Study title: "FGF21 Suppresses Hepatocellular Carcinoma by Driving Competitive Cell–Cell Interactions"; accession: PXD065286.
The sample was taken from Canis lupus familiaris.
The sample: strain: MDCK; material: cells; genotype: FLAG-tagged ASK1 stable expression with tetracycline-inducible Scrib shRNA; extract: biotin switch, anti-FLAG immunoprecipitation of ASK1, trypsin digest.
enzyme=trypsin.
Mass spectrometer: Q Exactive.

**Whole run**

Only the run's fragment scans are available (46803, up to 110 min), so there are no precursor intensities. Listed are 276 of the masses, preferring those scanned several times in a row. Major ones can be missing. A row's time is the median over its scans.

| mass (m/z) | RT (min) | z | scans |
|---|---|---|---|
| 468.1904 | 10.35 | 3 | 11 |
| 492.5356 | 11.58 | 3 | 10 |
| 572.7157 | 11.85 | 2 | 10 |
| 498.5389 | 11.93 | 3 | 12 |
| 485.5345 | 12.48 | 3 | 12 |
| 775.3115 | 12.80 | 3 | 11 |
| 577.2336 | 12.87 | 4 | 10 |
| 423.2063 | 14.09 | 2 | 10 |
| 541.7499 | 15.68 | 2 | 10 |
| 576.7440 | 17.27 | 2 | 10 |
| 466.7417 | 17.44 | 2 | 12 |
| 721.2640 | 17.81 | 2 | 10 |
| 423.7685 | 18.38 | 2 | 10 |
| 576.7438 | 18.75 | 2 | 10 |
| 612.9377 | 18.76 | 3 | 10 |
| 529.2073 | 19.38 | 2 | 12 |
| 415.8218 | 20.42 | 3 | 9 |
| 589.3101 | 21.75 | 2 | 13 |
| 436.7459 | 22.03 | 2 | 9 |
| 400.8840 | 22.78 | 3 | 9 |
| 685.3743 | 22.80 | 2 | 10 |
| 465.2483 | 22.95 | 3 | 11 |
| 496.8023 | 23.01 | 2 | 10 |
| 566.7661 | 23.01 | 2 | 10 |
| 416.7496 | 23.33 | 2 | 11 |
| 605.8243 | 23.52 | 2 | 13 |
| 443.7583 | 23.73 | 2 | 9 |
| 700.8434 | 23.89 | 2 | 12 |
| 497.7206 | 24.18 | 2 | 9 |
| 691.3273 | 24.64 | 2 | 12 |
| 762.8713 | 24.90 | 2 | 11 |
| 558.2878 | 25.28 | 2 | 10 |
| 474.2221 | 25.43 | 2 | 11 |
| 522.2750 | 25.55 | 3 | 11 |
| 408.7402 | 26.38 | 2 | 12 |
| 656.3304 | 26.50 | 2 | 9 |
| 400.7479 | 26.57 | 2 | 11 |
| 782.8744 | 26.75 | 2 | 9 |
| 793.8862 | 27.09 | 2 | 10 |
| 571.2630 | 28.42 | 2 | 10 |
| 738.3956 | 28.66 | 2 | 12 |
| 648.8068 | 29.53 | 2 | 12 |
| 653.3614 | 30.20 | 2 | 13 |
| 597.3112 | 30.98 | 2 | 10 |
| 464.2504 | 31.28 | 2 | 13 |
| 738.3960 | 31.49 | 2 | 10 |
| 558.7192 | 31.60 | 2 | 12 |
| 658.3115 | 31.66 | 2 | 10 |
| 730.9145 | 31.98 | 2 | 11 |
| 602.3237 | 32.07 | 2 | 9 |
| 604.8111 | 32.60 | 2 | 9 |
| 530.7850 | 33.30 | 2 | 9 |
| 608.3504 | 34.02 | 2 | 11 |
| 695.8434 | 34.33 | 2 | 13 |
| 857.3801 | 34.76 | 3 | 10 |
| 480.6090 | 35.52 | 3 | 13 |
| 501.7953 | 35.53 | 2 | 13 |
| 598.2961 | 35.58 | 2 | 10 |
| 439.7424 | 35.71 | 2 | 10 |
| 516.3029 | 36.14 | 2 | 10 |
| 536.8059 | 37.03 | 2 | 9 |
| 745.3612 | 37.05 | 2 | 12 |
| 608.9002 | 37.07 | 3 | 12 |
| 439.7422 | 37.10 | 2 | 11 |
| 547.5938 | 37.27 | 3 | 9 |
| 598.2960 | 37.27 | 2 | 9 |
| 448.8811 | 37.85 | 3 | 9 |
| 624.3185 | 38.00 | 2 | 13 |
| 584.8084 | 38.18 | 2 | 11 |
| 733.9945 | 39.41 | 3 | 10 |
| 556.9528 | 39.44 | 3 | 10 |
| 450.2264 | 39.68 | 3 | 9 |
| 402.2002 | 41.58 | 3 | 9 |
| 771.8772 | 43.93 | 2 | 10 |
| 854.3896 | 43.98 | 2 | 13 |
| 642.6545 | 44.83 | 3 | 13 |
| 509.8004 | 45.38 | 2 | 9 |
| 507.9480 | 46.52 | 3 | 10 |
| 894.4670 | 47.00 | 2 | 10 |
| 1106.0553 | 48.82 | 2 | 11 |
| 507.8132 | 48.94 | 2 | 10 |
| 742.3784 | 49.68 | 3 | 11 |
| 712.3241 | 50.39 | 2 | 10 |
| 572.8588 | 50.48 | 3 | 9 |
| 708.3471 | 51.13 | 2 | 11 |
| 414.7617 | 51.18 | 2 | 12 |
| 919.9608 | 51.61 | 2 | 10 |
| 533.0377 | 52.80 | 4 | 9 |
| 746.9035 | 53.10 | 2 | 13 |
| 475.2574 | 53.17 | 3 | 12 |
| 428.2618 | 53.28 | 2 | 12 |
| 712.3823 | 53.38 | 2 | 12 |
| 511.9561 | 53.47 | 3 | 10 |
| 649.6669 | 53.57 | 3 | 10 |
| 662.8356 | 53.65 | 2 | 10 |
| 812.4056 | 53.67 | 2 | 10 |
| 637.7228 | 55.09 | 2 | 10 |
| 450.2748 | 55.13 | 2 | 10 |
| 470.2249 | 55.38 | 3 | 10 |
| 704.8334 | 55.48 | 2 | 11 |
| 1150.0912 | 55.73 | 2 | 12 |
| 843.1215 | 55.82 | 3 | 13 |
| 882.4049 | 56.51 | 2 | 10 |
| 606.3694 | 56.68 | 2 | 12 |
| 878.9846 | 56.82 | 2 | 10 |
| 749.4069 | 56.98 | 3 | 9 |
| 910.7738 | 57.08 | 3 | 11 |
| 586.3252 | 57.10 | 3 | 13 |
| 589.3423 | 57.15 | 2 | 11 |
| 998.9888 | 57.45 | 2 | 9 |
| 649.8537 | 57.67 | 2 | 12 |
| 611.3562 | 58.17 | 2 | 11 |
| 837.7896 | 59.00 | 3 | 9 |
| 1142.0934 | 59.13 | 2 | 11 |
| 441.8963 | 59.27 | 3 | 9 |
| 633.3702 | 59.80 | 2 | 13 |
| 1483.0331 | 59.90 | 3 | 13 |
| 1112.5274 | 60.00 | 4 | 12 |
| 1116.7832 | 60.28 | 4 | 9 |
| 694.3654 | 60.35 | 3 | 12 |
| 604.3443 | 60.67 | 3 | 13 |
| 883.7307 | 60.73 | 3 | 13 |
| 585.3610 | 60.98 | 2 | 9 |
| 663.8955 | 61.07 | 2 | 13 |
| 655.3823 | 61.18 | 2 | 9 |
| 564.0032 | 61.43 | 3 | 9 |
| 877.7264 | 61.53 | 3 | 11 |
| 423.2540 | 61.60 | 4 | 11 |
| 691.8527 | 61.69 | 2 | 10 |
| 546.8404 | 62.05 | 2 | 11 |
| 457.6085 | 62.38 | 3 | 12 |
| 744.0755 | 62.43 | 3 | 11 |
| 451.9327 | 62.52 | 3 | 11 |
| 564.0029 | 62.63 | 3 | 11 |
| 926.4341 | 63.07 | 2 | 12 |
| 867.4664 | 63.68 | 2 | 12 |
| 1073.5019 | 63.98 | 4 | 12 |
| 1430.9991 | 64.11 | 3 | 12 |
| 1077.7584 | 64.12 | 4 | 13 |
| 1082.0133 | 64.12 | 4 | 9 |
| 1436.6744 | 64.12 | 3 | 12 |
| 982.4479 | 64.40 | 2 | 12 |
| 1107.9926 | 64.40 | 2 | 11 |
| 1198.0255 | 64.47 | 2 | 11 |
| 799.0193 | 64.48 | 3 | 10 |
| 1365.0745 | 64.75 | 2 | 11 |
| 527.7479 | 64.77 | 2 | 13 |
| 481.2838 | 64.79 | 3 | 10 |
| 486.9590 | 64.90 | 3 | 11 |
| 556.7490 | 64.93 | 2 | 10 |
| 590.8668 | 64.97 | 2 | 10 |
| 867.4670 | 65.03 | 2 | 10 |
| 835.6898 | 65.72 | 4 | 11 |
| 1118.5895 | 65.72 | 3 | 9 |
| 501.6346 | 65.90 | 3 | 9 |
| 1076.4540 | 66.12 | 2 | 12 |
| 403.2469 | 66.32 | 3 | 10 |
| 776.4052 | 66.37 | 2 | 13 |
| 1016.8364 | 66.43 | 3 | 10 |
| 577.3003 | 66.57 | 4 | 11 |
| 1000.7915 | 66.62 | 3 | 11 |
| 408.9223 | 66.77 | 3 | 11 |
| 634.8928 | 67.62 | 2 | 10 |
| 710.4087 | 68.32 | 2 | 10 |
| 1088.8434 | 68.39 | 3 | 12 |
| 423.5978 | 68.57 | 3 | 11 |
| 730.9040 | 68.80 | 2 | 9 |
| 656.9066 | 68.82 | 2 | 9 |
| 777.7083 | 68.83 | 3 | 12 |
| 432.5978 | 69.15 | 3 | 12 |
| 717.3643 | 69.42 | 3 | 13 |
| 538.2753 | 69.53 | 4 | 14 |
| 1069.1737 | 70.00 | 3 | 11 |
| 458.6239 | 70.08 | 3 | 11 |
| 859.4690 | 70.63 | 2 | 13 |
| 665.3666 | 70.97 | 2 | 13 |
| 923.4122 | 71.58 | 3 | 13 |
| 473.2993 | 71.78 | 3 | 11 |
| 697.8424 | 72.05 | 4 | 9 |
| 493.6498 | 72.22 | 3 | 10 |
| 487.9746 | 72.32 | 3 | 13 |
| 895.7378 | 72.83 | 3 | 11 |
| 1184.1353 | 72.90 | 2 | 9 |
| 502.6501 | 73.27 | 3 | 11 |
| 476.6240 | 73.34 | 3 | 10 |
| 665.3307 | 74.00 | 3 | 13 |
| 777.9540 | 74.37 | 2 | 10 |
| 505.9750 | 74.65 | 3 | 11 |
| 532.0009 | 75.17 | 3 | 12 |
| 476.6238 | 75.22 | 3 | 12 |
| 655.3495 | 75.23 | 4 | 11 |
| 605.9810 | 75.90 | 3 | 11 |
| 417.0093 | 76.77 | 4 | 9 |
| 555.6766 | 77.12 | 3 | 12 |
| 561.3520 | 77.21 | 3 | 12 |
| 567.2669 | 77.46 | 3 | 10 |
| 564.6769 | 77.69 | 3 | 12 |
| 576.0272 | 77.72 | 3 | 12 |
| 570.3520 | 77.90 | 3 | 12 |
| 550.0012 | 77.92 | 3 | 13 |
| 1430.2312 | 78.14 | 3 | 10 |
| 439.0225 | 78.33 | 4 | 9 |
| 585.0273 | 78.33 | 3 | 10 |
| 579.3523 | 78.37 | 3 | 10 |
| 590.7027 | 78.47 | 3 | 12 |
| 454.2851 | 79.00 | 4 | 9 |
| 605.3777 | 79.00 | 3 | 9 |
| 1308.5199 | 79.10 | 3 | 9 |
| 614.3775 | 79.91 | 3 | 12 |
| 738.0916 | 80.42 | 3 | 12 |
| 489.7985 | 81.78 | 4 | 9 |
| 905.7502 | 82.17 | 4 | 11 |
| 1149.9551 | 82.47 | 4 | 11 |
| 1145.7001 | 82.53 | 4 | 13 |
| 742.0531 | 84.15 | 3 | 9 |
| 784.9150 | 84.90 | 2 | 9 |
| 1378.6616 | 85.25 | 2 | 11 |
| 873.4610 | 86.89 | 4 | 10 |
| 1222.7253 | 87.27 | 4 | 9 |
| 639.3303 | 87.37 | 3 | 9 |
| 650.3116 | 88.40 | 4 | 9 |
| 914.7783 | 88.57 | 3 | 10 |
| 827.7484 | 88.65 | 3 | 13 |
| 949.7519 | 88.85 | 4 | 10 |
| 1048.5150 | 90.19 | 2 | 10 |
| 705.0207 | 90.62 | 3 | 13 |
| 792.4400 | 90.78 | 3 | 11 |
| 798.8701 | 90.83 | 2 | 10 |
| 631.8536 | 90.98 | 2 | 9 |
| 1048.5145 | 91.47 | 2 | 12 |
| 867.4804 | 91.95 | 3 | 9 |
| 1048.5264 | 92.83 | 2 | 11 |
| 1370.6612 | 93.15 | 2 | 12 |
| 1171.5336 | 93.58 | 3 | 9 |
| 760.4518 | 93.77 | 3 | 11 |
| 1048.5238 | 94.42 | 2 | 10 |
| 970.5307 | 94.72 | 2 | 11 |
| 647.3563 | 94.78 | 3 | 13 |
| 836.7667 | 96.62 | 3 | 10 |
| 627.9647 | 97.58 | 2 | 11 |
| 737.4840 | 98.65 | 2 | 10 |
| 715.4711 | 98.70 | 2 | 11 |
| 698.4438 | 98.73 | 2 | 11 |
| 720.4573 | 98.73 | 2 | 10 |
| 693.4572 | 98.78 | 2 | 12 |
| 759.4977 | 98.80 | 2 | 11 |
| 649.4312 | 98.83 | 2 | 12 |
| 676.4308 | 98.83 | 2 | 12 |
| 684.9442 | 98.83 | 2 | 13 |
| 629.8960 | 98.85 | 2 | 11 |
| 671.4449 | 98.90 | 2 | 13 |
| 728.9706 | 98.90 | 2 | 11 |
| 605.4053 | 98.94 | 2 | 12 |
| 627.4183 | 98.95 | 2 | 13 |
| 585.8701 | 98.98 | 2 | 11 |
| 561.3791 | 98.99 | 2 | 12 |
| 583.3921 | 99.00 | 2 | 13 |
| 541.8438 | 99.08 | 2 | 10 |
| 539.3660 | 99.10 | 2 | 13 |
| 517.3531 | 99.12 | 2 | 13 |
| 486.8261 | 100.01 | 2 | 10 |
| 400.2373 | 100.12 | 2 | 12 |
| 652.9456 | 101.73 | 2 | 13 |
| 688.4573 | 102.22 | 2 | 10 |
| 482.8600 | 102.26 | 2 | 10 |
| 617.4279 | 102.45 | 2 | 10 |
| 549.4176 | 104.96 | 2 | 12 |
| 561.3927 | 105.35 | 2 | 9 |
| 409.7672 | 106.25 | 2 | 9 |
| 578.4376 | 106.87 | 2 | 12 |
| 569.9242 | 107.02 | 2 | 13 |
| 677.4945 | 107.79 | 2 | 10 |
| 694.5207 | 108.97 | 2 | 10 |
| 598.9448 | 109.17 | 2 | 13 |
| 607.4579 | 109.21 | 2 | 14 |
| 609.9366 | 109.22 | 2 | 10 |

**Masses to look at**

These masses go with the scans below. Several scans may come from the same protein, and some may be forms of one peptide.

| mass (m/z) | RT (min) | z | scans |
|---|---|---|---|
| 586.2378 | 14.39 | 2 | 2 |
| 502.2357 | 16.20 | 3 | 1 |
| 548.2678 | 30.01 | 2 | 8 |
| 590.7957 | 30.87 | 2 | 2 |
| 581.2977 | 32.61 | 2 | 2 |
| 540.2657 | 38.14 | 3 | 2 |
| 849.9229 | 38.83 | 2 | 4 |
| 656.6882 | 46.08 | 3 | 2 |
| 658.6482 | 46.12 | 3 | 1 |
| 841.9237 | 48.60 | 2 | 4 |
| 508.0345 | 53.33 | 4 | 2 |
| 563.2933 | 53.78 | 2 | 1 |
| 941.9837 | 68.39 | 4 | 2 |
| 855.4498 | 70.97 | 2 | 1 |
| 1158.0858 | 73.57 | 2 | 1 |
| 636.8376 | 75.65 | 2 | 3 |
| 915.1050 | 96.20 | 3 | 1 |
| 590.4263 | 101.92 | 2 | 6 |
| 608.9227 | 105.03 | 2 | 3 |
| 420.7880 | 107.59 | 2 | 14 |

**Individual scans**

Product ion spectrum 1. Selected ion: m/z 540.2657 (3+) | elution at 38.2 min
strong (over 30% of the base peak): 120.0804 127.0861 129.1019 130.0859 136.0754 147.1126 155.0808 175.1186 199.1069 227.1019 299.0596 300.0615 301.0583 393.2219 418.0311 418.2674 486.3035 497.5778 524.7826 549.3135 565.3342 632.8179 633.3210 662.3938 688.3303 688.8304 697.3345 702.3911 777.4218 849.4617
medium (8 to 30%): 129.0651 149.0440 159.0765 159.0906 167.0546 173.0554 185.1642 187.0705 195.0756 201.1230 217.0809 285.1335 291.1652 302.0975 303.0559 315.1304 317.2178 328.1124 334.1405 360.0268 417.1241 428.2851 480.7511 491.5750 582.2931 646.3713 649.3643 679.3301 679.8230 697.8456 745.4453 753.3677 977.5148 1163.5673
Call: AGPETDAQFHFTGIK (99%)
Protein: ATP synthase membrane subunit k (ATP5MK, A0A8C0TTE7)
Peaks accounted for: 120.0804 immonium F | 702.3911 y(6) | 147.1126 y(1) | 130.0859 y(1)-NH3 | 849.4617 y(7) | 129.1019 y(1)-H2O | 565.3342 y(5) | 633.3210 y(11)(2+) isotope | 497.5778 y(13)(3+) | 688.8304 y(12)-NH3(2+) | 632.8179 y(11)(2+) | 688.3303 y(12)-H2O(2+) | 697.3345 y(12)(2+) | 524.7826 y(9)(2+) | 418.2674 y(4) | 582.2931 y(10)(2+) | 129.0651 b(2) | 317.2178 y(3) | 480.7511 y(8)-NH3(2+) | 201.1230 y(4)-NH3(2+) | 1163.5673 y(10) | 977.5148 y(8) | 315.1304 internal DAQ

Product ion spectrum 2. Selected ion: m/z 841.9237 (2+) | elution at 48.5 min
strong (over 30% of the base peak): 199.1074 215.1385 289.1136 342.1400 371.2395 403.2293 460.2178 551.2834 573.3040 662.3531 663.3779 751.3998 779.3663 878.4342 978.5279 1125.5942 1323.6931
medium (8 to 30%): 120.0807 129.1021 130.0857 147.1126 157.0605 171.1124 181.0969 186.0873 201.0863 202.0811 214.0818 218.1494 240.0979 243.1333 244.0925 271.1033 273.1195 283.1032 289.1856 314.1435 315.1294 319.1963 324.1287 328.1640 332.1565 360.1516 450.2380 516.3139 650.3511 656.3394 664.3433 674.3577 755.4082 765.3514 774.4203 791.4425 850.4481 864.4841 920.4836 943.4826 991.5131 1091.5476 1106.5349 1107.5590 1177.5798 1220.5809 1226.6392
Call: SSGGAPTFNITVTMTAK (99%)
Protein: Profilin (PFN1, A0A8C0PGH0)
Peaks accounted for: 1323.6931 y(12) | 751.3998 y(7) | 551.2834 y(5) | 978.5279 y(9) | 1125.5942 y(10) | 460.2178 internal PTFN | 662.3531 y(12)(2+) | 289.1136 b(4) | 342.1400 b(5)-H2O | 199.1074 internal PT | 573.3040 internal PTFNI | 215.1385 internal IT | 147.1126 y(1) | 171.1124 internal PT-CO | 218.1494 y(2) | 271.1033 b(4)-H2O | 360.1516 b(5) | 319.1963 y(3) | 650.3511 y(6) | 120.0807 immonium F | 332.1565 a(5) | 1226.6392 y(11) | 864.4841 y(8) | 129.1021 y(1)-H2O | 181.0969 internal PT-H2O | 214.0818 b(3)-H2O | 202.0811 internal SGG | 273.1195 internal SGGA | 450.2380 y(4) | 157.0605 b(2)-H2O | 186.0873 internal GGA | 130.0857 y(1)-NH3

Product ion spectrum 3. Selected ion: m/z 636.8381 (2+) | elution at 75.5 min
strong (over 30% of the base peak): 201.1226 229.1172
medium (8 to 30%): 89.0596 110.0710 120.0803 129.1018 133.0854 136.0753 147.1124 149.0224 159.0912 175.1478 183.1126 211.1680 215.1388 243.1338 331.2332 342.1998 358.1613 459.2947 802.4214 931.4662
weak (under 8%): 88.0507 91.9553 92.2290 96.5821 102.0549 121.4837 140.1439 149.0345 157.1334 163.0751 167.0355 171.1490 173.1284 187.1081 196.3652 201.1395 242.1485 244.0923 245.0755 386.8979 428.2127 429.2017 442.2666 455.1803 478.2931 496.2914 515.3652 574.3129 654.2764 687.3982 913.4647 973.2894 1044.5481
Call: DLLEDLDQALK (99%)
Protein: Cystathionine gamma-lyase (A0A8C0PZ55)
Peaks accounted for: 201.1226 a(2) | 229.1172 b(2) | 931.4662 y(8) | 802.4214 y(7) | 147.1124 y(1) | 129.1018 y(1)-H2O | 358.1613 internal LED | 459.2947 y(4) | 342.1998 b(3) | 215.1388 internal LE-CO | 331.2332 y(3) | 243.1338 internal LE | 244.0923 internal DQ | 102.0549 immonium E | 574.3129 y(5) | 1044.5481 y(9) | 687.3982 y(6) | 913.4647 y(8)-H2O | 442.2666 y(4)-NH3 | 245.0755 internal ED | 428.2127 internal LDQA

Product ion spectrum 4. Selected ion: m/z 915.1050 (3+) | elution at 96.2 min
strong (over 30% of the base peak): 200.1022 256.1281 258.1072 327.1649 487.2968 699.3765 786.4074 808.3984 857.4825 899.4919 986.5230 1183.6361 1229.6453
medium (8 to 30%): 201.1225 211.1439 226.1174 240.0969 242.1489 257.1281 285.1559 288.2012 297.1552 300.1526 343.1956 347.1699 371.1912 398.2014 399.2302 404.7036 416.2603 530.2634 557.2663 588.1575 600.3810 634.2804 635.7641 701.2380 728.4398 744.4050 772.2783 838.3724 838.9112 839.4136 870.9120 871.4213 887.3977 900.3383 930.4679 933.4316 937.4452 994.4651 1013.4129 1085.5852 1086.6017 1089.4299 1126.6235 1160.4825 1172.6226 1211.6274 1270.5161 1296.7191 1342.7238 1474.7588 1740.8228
Call: YC[+45.9877]M[+15.9949]QLAQIQEMIGSVEEQLAQLR (90%)
Protein: Keratin, type I cytoskeletal 14 (KRT14, P02533, Homo sapiens) (or a close relative), a common contaminant
Peaks accounted for: 1229.6453 y(11) | 986.5230 y(8) | 487.2968 y(4) | 857.4825 y(7) | 1172.6226 y(10) | 416.2603 y(3) | 900.3383 b(7) | 1342.7238 y(12) | 371.1912 internal IQE | 728.4398 y(6) | 1085.5852 y(9) | 600.3810 y(5) | 1013.4129 b(8) | 701.2380 b(5) | 288.2012 y(2) | 772.2783 b(6) | 588.1575 b(4) | 399.2302 y(3)-NH3 | 1270.5161 b(10) | 1211.6274 y(11)-H2O

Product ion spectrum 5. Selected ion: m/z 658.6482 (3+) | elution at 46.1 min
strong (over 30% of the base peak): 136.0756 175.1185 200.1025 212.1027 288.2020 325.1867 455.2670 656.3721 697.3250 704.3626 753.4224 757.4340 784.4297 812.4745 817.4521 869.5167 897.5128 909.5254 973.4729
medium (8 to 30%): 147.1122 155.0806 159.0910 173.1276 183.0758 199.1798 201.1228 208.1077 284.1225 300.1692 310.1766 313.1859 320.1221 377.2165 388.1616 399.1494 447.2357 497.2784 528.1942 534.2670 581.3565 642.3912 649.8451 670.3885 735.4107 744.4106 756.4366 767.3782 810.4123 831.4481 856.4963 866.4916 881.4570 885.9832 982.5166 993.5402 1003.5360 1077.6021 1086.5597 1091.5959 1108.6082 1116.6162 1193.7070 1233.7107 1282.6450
Call: TKPADDEMLYIYSHYK (90%)
Protein: Acyl-CoA-binding protein (DBI, Q9TQX6)
Peaks accounted for: 136.0756 immonium Y | 697.3250 y(5) | 973.4729 y(7) | 810.4123 y(6) | 534.2670 y(4) | 447.2357 y(3) | 310.1766 y(2) | 1086.5597 y(8) | 147.1122 y(1)

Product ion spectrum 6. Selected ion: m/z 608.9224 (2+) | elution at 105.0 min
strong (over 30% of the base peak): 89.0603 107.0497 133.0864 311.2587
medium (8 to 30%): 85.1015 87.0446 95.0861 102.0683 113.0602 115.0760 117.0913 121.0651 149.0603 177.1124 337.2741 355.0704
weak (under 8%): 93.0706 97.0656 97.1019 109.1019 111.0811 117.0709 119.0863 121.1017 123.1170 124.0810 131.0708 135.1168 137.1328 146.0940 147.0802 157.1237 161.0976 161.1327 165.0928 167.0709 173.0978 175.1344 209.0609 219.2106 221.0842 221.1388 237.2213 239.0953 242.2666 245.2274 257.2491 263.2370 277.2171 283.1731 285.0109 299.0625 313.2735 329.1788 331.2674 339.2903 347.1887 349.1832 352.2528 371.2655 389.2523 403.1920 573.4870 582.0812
Call: unassigned

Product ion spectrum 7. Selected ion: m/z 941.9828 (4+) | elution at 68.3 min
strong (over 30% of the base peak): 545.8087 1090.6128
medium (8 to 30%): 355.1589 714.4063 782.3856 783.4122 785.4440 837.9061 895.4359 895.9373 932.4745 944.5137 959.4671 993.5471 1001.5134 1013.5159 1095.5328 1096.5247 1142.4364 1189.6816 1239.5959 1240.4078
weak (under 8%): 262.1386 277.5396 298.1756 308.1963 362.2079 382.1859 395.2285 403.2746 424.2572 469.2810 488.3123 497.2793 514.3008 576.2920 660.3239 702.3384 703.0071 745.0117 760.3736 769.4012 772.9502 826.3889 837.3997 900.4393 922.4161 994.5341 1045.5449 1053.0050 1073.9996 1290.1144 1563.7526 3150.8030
Call: FPHFATQAIHVGQEPEQWSSQAVVPPISLSTTFK (90%)
Protein: Cystathionine gamma-lyase (A0A8C0PZ55)
Peaks accounted for: 1090.6128 y(10) | 545.8087 y(10)(2+) | 959.4671 b(17)(2+) | 782.3856 b(14)(2+) | 1189.6816 y(11) | 783.4122 y(7) | 895.9373 b(16)(2+) isotope | 993.5471 y(9) | 895.4359 b(16)(2+) | 355.1589 internal QEP | 1013.5159 b(9) | 826.3889 b(22)(3+) | 382.1859 b(3) | 1563.7526 b(14) | 395.2285 y(3) | 900.4393 b(8) | 308.1963 internal PPI | 497.2793 y(9)(2+) | 298.1756 internal PIS

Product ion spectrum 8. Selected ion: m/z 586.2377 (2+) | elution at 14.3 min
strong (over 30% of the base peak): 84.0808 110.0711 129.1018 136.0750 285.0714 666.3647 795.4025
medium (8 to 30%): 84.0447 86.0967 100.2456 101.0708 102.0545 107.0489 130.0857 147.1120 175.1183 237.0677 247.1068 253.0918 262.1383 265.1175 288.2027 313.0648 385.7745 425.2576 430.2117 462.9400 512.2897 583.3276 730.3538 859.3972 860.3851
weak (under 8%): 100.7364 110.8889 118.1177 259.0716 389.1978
Call: C[+45.9877]YEM[+15.9949]ASHLR (90%)
Protein: Profilin (PFN1, A0A8C0PGH0)
Peaks accounted for: 285.0714 a(2) | 136.0750 immonium Y | 795.4025 y(7)-CH4SO | 110.0711 immonium H | 666.3647 y(6)-CH4SO | 512.2897 y(4) | 583.3276 y(5) | 175.1183 y(1) | 859.3972 y(7) | 86.0967 immonium L/I | 84.0447 immonium E-H2O | 102.0545 immonium E | 288.2027 y(2) | 313.0648 b(2) | 730.3538 y(6) | 425.2576 y(3) | 430.2117 y(7)(2+)

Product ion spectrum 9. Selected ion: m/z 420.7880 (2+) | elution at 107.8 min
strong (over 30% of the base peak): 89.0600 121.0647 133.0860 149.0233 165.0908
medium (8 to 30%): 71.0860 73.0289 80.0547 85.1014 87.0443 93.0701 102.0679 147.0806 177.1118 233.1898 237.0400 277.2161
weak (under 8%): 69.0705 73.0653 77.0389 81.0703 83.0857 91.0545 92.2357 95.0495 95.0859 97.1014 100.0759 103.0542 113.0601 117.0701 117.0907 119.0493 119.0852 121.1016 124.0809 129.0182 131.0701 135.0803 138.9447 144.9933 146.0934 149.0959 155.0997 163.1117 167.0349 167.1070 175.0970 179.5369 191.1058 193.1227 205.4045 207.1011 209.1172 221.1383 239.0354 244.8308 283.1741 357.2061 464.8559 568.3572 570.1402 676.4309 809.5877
Call: no peptide assigned

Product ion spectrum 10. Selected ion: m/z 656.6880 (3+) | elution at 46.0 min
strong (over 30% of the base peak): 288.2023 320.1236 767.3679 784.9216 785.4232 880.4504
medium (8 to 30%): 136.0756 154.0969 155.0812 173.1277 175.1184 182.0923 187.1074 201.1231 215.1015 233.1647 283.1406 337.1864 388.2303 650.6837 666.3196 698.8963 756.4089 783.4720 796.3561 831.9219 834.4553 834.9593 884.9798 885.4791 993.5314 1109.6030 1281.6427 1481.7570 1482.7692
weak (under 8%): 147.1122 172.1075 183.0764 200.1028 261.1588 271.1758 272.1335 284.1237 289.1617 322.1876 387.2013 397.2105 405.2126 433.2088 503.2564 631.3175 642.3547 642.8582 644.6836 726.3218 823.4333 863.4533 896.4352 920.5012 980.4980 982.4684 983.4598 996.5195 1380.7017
Call: QATVGDINTERPGLLDLR (99%)
Protein: Acyl-CoA-binding protein (DBI, Q9TQX6)
Peaks accounted for: 288.2023 y(2) | 785.4232 y(14)(2+) isotope | 784.9216 y(14)(2+) | 885.4791 y(16)(2+) isotope | 175.1184 y(1) | 698.8963 y(12)(2+) | 884.9798 y(16)(2+) | 834.9593 y(15)(2+) isotope | 650.6837 prec-H2O(3+) | 834.4553 y(15)(2+) | 783.4720 y(7) | 831.9219 b(16)-H2O(2+) | 182.0923 b(2)-H2O | 756.4089 y(13)(2+) | 283.1406 b(3)-H2O | 200.1028 b(2) | 172.1075 a(2) | 642.8582 y(11)(2+) isotope | 284.1237 b(3)-NH3 | 920.5012 y(17)(2+) | 642.3547 y(11)(2+) | 271.1758 y(2)-NH3 | 183.0764 b(2)-NH3

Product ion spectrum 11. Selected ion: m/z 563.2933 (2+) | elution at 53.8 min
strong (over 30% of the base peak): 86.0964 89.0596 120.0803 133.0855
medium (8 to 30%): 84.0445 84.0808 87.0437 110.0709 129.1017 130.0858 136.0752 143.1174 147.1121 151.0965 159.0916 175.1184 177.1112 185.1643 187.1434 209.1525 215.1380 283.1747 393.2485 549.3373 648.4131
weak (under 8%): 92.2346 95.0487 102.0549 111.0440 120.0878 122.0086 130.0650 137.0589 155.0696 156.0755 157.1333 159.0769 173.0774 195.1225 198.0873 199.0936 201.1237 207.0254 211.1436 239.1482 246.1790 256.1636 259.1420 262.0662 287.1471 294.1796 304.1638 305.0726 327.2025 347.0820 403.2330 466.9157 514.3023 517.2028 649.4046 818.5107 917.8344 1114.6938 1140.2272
Call: C[+45.9877]GTGIVGVFVK (90%)
Protein: PDZ and LIM domain 1 (A0A8C0RG16)
Peaks accounted for: 86.0964 immonium L/I | 120.0803 immonium F | 129.1017 y(1)-H2O | 84.0808 immonium K-NH3 | 147.1121 y(1) | 549.3373 y(5) | 130.0858 y(1)-NH3 | 393.2485 y(3) | 403.2330 internal VGVF | 122.0086 a(1) | 207.0254 b(2) | 304.1638 internal GVF | 818.5107 y(8) | 246.1790 y(2) | 256.1636 internal VGV | 347.0820 b(4)-H2O | 327.2025 internal GIVG

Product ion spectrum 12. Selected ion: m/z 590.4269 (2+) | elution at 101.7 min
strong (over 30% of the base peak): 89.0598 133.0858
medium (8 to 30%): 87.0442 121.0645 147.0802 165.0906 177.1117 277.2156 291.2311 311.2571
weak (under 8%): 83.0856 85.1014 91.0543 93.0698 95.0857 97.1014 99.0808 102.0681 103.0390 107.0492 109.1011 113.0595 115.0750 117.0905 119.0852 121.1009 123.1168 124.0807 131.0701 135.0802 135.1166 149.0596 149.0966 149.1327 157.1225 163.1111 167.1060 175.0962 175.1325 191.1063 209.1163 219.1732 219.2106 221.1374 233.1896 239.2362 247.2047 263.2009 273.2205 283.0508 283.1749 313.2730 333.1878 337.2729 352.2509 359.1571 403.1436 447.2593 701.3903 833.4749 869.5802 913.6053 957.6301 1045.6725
Call: no confident match

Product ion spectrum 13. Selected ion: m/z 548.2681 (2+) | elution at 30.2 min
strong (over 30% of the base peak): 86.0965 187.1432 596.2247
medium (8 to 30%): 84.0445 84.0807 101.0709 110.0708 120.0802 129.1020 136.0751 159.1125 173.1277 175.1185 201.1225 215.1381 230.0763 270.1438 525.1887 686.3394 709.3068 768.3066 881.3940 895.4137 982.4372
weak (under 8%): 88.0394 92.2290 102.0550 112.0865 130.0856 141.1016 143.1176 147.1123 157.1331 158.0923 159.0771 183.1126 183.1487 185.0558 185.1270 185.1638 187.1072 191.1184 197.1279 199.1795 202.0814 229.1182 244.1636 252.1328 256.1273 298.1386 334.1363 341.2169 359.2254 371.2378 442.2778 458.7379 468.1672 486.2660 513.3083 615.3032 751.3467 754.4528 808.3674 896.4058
Call: ISSVLAGGSC[+45.9877]R (90%)
Protein: Keratin, type I cytoskeletal 14 (KRT14, P02533, Homo sapiens) (or a close relative), a common contaminant
Peaks accounted for: 86.0965 immonium L/I | 596.2247 y(6) | 709.3068 y(7) | 525.1887 y(5) | 175.1185 y(1) | 270.1438 b(3)-H2O | 173.1277 a(2) | 895.4137 y(9) | 201.1225 b(2) | 982.4372 y(10) | 159.1125 internal SV-CO | 202.0814 internal GGS | 183.1126 b(2)-H2O | 808.3674 y(8) | 157.1331 internal LA-CO | 112.0865 immonium R-NH3 | 185.1270 internal LA | 158.0923 y(1)-NH3 | 341.2169 internal VLAG | 468.1672 y(4) | 187.1072 internal SV

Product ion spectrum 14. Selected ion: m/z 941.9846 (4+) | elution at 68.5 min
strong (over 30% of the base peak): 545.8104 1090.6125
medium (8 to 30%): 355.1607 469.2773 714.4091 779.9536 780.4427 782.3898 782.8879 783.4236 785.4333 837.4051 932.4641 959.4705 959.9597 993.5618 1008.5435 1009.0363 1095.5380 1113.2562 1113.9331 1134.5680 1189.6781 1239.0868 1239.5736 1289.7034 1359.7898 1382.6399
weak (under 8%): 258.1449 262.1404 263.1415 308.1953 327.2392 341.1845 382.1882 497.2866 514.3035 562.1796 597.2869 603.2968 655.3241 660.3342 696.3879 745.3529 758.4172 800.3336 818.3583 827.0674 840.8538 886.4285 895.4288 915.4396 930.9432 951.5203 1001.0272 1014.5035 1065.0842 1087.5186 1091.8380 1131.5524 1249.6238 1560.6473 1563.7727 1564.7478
The same precursor as scan 7 and at about the same time. Recurring here: scan 7's b(16)(2+), b(17)(2+), y(7), y(9), y(9)(2+), y(10), y(10)(2+) and y(11).
Call: FPHFATQAIHVGQEPEQWSSQAVVPPISLSTTFK (90%)
Protein: Cystathionine gamma-lyase (A0A8C0PZ55)
Peaks accounted for: 1090.6125 y(10) | 545.8104 y(10)(2+) | 959.4705 b(17)(2+) | 782.8879 b(14)(2+) isotope | 782.3898 b(14)(2+) | 1189.6781 y(11) | 993.5618 y(9) | 355.1607 internal QEP | 783.4236 y(7) | 1359.7898 y(13) | 1239.0868 b(22)(2+) | 1563.7727 b(14) | 895.4288 b(16)(2+) | 1087.5186 b(19)-NH3(2+) | 597.2869 b(16)(3+) | 308.1953 internal PPI | 886.4285 b(16)-H2O(2+) | 696.3879 y(6) | 497.2866 y(9)(2+) | 382.1882 b(3)

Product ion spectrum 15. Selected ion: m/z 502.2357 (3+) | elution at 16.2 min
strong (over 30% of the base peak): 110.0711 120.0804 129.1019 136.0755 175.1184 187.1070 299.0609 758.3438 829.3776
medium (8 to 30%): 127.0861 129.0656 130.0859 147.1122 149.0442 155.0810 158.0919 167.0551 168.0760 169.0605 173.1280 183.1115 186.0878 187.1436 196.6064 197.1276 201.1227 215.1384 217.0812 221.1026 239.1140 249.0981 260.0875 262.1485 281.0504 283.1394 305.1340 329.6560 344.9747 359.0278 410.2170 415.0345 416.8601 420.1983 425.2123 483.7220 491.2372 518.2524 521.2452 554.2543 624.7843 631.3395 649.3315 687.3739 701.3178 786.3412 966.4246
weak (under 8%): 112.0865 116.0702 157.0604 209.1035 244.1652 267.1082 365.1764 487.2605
Call: QGAPGQHAGFEYSR (99%)
Protein: Cystathionine gamma-lyase (A0A8C0PZ55)
Peaks accounted for: 110.0711 immonium H | 136.0755 immonium Y | 120.0804 immonium F | 758.3438 y(6) | 829.3776 y(7) | 175.1184 y(1) | 521.2452 b(6)-H2O | 624.7843 y(11)(2+) | 416.8601 y(11)(3+) | 966.4246 y(8) | 483.7220 y(8)(2+) | 425.2123 y(3) | 186.0878 b(2) | 239.1140 b(3)-H2O | 158.0919 a(2) | 329.6560 b(7)-H2O(2+) | 420.1983 internal PGQH | 129.0656 internal GA | 554.2543 y(4) | 127.0861 internal PG-CO | 168.0760 b(2)-H2O | 701.3178 y(5) | 262.1485 y(2) | 169.0605 b(2)-NH3 | 283.1394 internal PGQ | 155.0810 internal PG | 209.1035 internal HA | 112.0865 immonium R-NH3 | 365.1764 b(8)-H2O(2+)

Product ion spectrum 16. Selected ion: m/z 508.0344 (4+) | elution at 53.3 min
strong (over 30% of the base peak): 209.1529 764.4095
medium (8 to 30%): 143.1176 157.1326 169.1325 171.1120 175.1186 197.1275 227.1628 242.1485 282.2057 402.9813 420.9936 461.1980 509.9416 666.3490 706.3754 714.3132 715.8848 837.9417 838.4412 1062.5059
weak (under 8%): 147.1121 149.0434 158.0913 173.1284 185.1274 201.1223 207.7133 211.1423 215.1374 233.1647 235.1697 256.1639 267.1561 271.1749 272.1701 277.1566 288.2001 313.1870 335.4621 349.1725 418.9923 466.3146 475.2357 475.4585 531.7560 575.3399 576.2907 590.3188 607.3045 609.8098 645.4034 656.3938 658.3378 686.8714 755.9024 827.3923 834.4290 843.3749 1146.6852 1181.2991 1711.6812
Call: VAALFPVLRPGGFQTHYR (99%)
Protein: Sequestosome-1 (SQSTM1, A0A8C0QJ48)
Peaks accounted for: 764.4095 y(13)(2+) | 715.8848 y(12)(2+) | 666.3490 y(11)(2+) | 509.9416 y(13)(3+) | 143.1176 a(2) | 171.1120 b(2) | 838.4412 y(14)(2+) isotope | 1062.5059 y(9) | 175.1186 y(1) | 837.9417 y(14)(2+) | 157.1326 internal AL-CO | 169.1325 internal PV-CO | 197.1275 internal PV | 242.1485 b(3) | 755.9024 y(13)-NH3(2+) | 158.0913 y(1)-NH3 | 466.3146 internal PVLR | 185.1274 internal AL | 576.2907 y(4) | 609.8098 y(10)(2+) | 256.1639 internal AAL | 475.2357 y(3) | 531.7560 y(9)(2+)

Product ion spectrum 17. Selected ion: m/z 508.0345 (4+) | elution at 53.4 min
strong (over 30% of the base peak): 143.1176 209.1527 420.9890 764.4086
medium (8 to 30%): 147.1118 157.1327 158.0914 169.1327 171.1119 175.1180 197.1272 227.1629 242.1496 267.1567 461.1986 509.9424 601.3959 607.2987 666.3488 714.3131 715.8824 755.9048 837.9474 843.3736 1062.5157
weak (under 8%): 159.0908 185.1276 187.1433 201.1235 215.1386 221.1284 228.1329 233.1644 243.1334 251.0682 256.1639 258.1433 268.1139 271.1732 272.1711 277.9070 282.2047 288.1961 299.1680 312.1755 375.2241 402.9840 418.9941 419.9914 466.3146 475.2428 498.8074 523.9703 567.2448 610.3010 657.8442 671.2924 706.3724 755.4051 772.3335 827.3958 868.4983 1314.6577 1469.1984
The same precursor as scan 16 and at about the same time. The peaks in common include that scan's y(1), y(3), y(9), y(11)(2+), y(12)(2+), y(13)(2+), y(13)(3+) and y(14)(2+).
Call: VAALFPVLRPGGFQTHYR (99%)
Protein: Sequestosome-1 (SQSTM1, A0A8C0QJ48)
Peaks accounted for: 764.4086 y(13)(2+) | 143.1176 a(2) | 715.8824 y(12)(2+) | 509.9424 y(13)(3+) | 666.3488 y(11)(2+) | 171.1119 b(2) | 1062.5157 y(9) | 837.9474 y(14)(2+) | 175.1180 y(1) | 197.1272 internal PV | 157.1327 internal AL-CO | 158.0914 y(1)-NH3 | 242.1496 b(3) | 169.1327 internal PV-CO | 755.9048 y(13)-H2O(2+) isotope | 755.4051 y(13)-H2O(2+) | 1314.6577 y(11)-NH3 | 256.1639 internal AAL | 475.2428 y(3) | 466.3146 internal PVLR | 185.1276 internal AL

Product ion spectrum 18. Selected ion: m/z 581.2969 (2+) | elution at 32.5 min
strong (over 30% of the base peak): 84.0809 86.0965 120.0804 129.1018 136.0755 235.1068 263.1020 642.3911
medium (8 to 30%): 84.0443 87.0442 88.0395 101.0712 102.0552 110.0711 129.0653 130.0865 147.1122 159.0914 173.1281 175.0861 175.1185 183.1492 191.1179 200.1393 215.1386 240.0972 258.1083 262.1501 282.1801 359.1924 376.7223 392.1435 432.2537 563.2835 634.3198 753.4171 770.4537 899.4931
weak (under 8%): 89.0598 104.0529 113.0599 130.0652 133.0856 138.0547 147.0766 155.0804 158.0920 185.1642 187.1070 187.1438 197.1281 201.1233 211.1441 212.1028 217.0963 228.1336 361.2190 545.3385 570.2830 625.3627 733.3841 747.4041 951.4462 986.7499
Call: DFEQPLAVSR (99%)
Protein: PDZ and LIM domain 1 (A0A8C0RG16)
Peaks accounted for: 642.3911 y(6) | 235.1068 a(2) | 86.0965 immonium L/I | 120.0804 immonium F | 263.1020 b(2) | 84.0443 immonium E-H2O | 175.1185 y(1) | 102.0552 immonium E | 770.4537 y(7) | 899.4931 y(8) | 101.0712 immonium Q | 432.2537 y(4) | 392.1435 b(3) | 240.0972 internal EQ-H2O | 258.1083 internal EQ | 282.1801 internal PLA | 262.1501 y(2) | 183.1492 internal PL-CO | 376.7223 y(7)-H2O(2+) | 753.4171 y(7)-NH3 | 88.0395 a(1) | 361.2190 y(3) | 545.3385 y(5) | 158.0920 y(1)-NH3 | 625.3627 y(6)-NH3 | 211.1441 internal PL | 187.1070 internal VS

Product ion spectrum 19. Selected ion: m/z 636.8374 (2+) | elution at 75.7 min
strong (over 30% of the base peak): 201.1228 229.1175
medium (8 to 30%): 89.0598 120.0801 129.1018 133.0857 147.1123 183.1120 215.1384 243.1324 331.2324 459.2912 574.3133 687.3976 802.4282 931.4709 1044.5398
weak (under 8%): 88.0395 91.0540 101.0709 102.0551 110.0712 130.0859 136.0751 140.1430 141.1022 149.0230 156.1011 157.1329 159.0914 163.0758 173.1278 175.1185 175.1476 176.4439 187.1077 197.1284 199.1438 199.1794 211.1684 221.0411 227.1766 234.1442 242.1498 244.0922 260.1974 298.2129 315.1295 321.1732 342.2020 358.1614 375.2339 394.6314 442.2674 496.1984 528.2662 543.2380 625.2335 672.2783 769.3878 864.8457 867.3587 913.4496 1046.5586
The same precursor as scan 3 and at about the same time. Recurring here: scan 3's b(3), y(1), y(3), y(4), y(5), y(6), y(7) and y(8).
Call: DLLEDLDQALK (99%)
Protein: Cystathionine gamma-lyase (A0A8C0PZ55)
Peaks accounted for: 201.1228 a(2) | 229.1175 b(2) | 931.4709 y(8) | 802.4282 y(7) | 215.1384 internal LE-CO | 129.1018 y(1)-H2O | 243.1324 internal LE | 147.1123 y(1) | 574.3133 y(5) | 687.3976 y(6) | 459.2912 y(4) | 331.2324 y(3) | 358.1614 internal LED | 244.0922 internal DQ | 260.1974 y(2) | 102.0551 immonium E | 315.1295 internal DQA | 130.0859 y(1)-NH3 | 342.2020 b(3) | 442.2674 y(4)-NH3 | 199.1794 internal LL-CO | 913.4496 y(8)-H2O | 88.0395 a(1) | 101.0709 immonium Q | 227.1766 internal LL

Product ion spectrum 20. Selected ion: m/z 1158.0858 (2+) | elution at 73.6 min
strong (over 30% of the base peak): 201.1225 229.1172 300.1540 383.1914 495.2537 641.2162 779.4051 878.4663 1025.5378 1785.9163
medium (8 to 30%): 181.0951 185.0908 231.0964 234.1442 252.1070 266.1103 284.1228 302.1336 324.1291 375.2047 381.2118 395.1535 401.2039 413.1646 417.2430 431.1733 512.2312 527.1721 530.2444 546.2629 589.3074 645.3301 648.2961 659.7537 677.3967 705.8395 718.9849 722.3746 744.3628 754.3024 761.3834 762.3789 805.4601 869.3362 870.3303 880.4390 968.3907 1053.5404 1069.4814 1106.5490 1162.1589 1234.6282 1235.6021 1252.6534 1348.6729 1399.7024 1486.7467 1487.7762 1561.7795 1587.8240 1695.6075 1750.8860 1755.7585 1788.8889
Call: VEATEPTTSFNLFVGNLNFSK (99%)
Protein: Nucleolin (NCL, A0A8P0SFS6)
Peaks accounted for: 1785.9163 y(16) | 229.1172 b(2) | 779.4051 y(7) | 878.4663 y(8) | 1025.5378 y(9) | 300.1540 b(3) | 201.1225 a(2) | 383.1914 b(4)-H2O | 495.2537 y(4) | 284.1228 internal EAT-H2O | 512.2312 b(5)-H2O | 381.2118 y(3) | 1252.6534 y(11) | 1486.7467 y(13) | 234.1442 y(2) | 762.3789 y(7)-NH3 | 722.3746 y(6) | 302.1336 internal EAT | 431.1733 internal EATE | 648.2961 internal PTTSFN | 1587.8240 y(14) | 530.2444 b(5) | 231.0964 internal TE | 761.3834 y(7)-H2O | 401.2039 b(4)

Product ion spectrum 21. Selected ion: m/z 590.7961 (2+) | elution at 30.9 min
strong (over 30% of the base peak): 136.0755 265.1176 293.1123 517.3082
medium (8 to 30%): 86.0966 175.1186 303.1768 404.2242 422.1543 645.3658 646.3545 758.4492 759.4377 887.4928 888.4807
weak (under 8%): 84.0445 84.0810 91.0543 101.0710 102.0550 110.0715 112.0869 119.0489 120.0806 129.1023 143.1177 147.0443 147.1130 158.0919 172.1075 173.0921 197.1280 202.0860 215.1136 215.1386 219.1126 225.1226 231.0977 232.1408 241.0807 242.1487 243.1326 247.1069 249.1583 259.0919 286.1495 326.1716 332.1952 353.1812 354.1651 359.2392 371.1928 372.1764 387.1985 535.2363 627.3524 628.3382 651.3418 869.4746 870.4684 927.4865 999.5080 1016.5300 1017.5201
Call: unassigned
Some peaks fit a peptide that may have been co-isolated: YEELQITAGR, 2+, precursor 590.30. Ions: 175.1186 y(1) | 232.1408 y(2) | 293.1123 b(2) | 303.1768 y(3) | 404.2242 y(4) | 422.1543 b(3) | 517.3082 y(5) | 535.2363 b(4) | 645.3658 y(6) | 758.4492 y(7) | 887.4928 y(8)

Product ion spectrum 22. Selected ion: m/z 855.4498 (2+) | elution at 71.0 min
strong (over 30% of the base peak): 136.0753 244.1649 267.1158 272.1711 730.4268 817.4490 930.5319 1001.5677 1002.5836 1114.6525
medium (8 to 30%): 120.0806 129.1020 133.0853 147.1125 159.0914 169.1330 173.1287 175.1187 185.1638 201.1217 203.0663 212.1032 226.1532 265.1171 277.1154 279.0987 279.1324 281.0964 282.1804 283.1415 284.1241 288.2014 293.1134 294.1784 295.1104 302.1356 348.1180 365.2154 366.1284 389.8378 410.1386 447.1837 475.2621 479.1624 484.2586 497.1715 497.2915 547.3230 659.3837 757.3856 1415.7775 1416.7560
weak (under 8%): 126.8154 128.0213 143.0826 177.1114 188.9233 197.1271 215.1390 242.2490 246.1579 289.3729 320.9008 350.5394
Call: MYDSVLALSAALQATR (99%)
Protein: Claudin (CLDN7, A0A8C0N749)
Peaks accounted for: 136.0753 immonium Y | 817.4490 y(8) | 1001.5677 y(10) | 1114.6525 y(11) | 930.5319 y(9) | 267.1158 a(2) | 730.4268 y(7) | 479.1624 b(4)-H2O | 659.3837 y(6) | 410.1386 b(3) | 175.1187 y(1) | 1415.7775 y(14) | 295.1104 b(2) | 348.1180 internal YDS-H2O | 284.1241 internal DSV-H2O | 366.1284 internal YDS | 279.0987 internal YD | 475.2621 y(4) | 203.0663 internal DS | 497.1715 b(4) | 173.1287 internal LS-CO | 302.1356 internal DSV | 201.1217 internal LS | 143.0826 internal AA

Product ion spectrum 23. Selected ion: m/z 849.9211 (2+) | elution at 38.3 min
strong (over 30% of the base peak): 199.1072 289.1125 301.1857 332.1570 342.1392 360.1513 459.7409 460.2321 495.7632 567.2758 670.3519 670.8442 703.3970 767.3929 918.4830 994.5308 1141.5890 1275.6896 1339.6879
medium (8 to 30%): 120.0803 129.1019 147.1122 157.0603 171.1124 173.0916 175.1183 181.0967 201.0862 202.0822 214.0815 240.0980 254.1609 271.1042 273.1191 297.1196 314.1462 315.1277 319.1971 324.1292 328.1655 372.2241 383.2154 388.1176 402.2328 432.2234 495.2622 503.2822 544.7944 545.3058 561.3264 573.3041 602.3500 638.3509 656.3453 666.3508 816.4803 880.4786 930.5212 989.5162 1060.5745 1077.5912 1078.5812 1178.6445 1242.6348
Compared with scan 2, the neutral mass is about 15.99 Da heavier. Shared peaks include that scan's b(4), b(5), y(1) and y(3). Moved by the same mass: scan 2's y(5) to 567.2758, y(6) to 666.3508, y(7) to 767.3929, y(8) to 880.4786, y(9) to 994.5308.
Call: SSGGAPTFNITVTM(ox)TAK (99%)
Protein: Profilin (PFN1, A0A8C0PGH0)
Peaks accounted for: 767.3929 y(7) | 1339.6879 y(12) | 301.1857 y(3)-H2O | 1275.6896 y(12)-CH4SO | 703.3970 y(7)-CH4SO | 567.2758 y(5) | 994.5308 y(9) | 342.1392 b(5)-H2O | 670.3519 y(12)(2+) | 289.1125 b(4) | 199.1072 internal PT | 1141.5890 y(10) | 332.1570 a(5) | 360.1513 b(5) | 880.4786 y(8) | 1077.5912 y(10)-CH4SO | 1242.6348 y(11) | 666.3508 y(6) | 181.0967 internal PT-H2O | 503.2822 y(5)-CH4SO | 214.0815 b(3)-H2O | 171.1124 internal PT-CO | 638.3509 y(12)-CH4SO(2+) | 573.3041 internal PTFNI | 930.5212 y(9)-CH4SO | 319.1971 y(3) | 202.0822 internal SGG | 816.4803 y(8)-CH4SO | 271.1042 b(4)-H2O | 602.3500 y(6)-CH4SO | 129.1019 y(1)-H2O | 173.0916 internal TA | 402.2328 y(4)-CH4SO | 120.0803 immonium F | 432.2234 y(8)-NH3(2+) | 147.1122 y(1) | 273.1191 internal SGGA | 157.0603 b(2)-H2O | 1178.6445 y(11)-CH4SO

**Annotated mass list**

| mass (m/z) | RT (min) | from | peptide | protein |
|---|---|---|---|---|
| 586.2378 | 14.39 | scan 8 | C[+45.9877]YEM[+15.9949]ASHLR | PFN1 |
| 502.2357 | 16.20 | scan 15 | QGAPGQHAGFEYSR | Cystathionine gamma-lyase (A0A8C0PZ55) |
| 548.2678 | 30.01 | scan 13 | ISSVLAGGSC[+45.9877]R | KRT14 of Homo sapiens (or a close relative), a contaminant |
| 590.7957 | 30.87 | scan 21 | unassigned | - |
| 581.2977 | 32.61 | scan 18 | DFEQPLAVSR | PDZ and LIM domain 1 (A0A8C0RG16) |
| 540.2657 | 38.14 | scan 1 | AGPETDAQFHFTGIK | ATP5MK |
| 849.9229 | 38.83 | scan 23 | SSGGAPTFNITVTM(ox)TAK | PFN1 |
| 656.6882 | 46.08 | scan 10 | QATVGDINTERPGLLDLR | DBI |
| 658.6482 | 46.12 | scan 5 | TKPADDEMLYIYSHYK | DBI |
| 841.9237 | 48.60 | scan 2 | SSGGAPTFNITVTMTAK | PFN1 |
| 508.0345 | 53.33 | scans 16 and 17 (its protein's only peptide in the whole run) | VAALFPVLRPGGFQTHYR | SQSTM1 (rests on one peptide) |
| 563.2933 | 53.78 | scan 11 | C[+45.9877]GTGIVGVFVK | PDZ and LIM domain 1 (A0A8C0RG16) |
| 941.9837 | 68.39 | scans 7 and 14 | FPHFATQAIHVGQEPEQWSSQAVVPPISLSTTFK | Cystathionine gamma-lyase (A0A8C0PZ55) |
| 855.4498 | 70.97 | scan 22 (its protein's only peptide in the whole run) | MYDSVLALSAALQATR | CLDN7 (rests on one peptide) |
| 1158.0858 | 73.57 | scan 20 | VEATEPTTSFNLFVGNLNFSK | NCL |
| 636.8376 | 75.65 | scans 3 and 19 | DLLEDLDQALK | Cystathionine gamma-lyase (A0A8C0PZ55) |
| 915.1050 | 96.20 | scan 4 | YC[+45.9877]M[+15.9949]QLAQIQEMIGSVEEQLAQLR | KRT14 of Homo sapiens (or a close relative), a contaminant |
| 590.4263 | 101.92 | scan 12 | unassigned | - |
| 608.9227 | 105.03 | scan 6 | unassigned | - |
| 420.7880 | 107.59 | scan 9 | unassigned | - |

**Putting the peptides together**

- Scans 2, 8 and 23: 2 peptides of Profilin (PFN1, A0A8C0PGH0). These scans cover residues 92-108 and 128-136 of its 140 residues.
- Scans 3, 7, 14, 15 and 19: 3 peptides of Cystathionine gamma-lyase (A0A8C0PZ55). These scans cover residues 379-426 and 749-759 of its 769 residues.
- Scans 4 and 13: 2 peptides of Keratin, type I cytoskeletal 14 (KRT14, P02533, Homo sapiens), a common contaminant. These scans cover residues 31-41 and 366-388 of its 472 residues.
- Scans 5 and 10: 2 peptides of Acyl-CoA-binding protein (DBI, Q9TQX6). These scans cover residues 18-51 of its 87 residues.
- Scans 11 and 18: 2 peptides of PDZ and LIM domain 1 (A0A8C0RG16). These scans cover residues 152-161 and 392-402 of its 458 residues.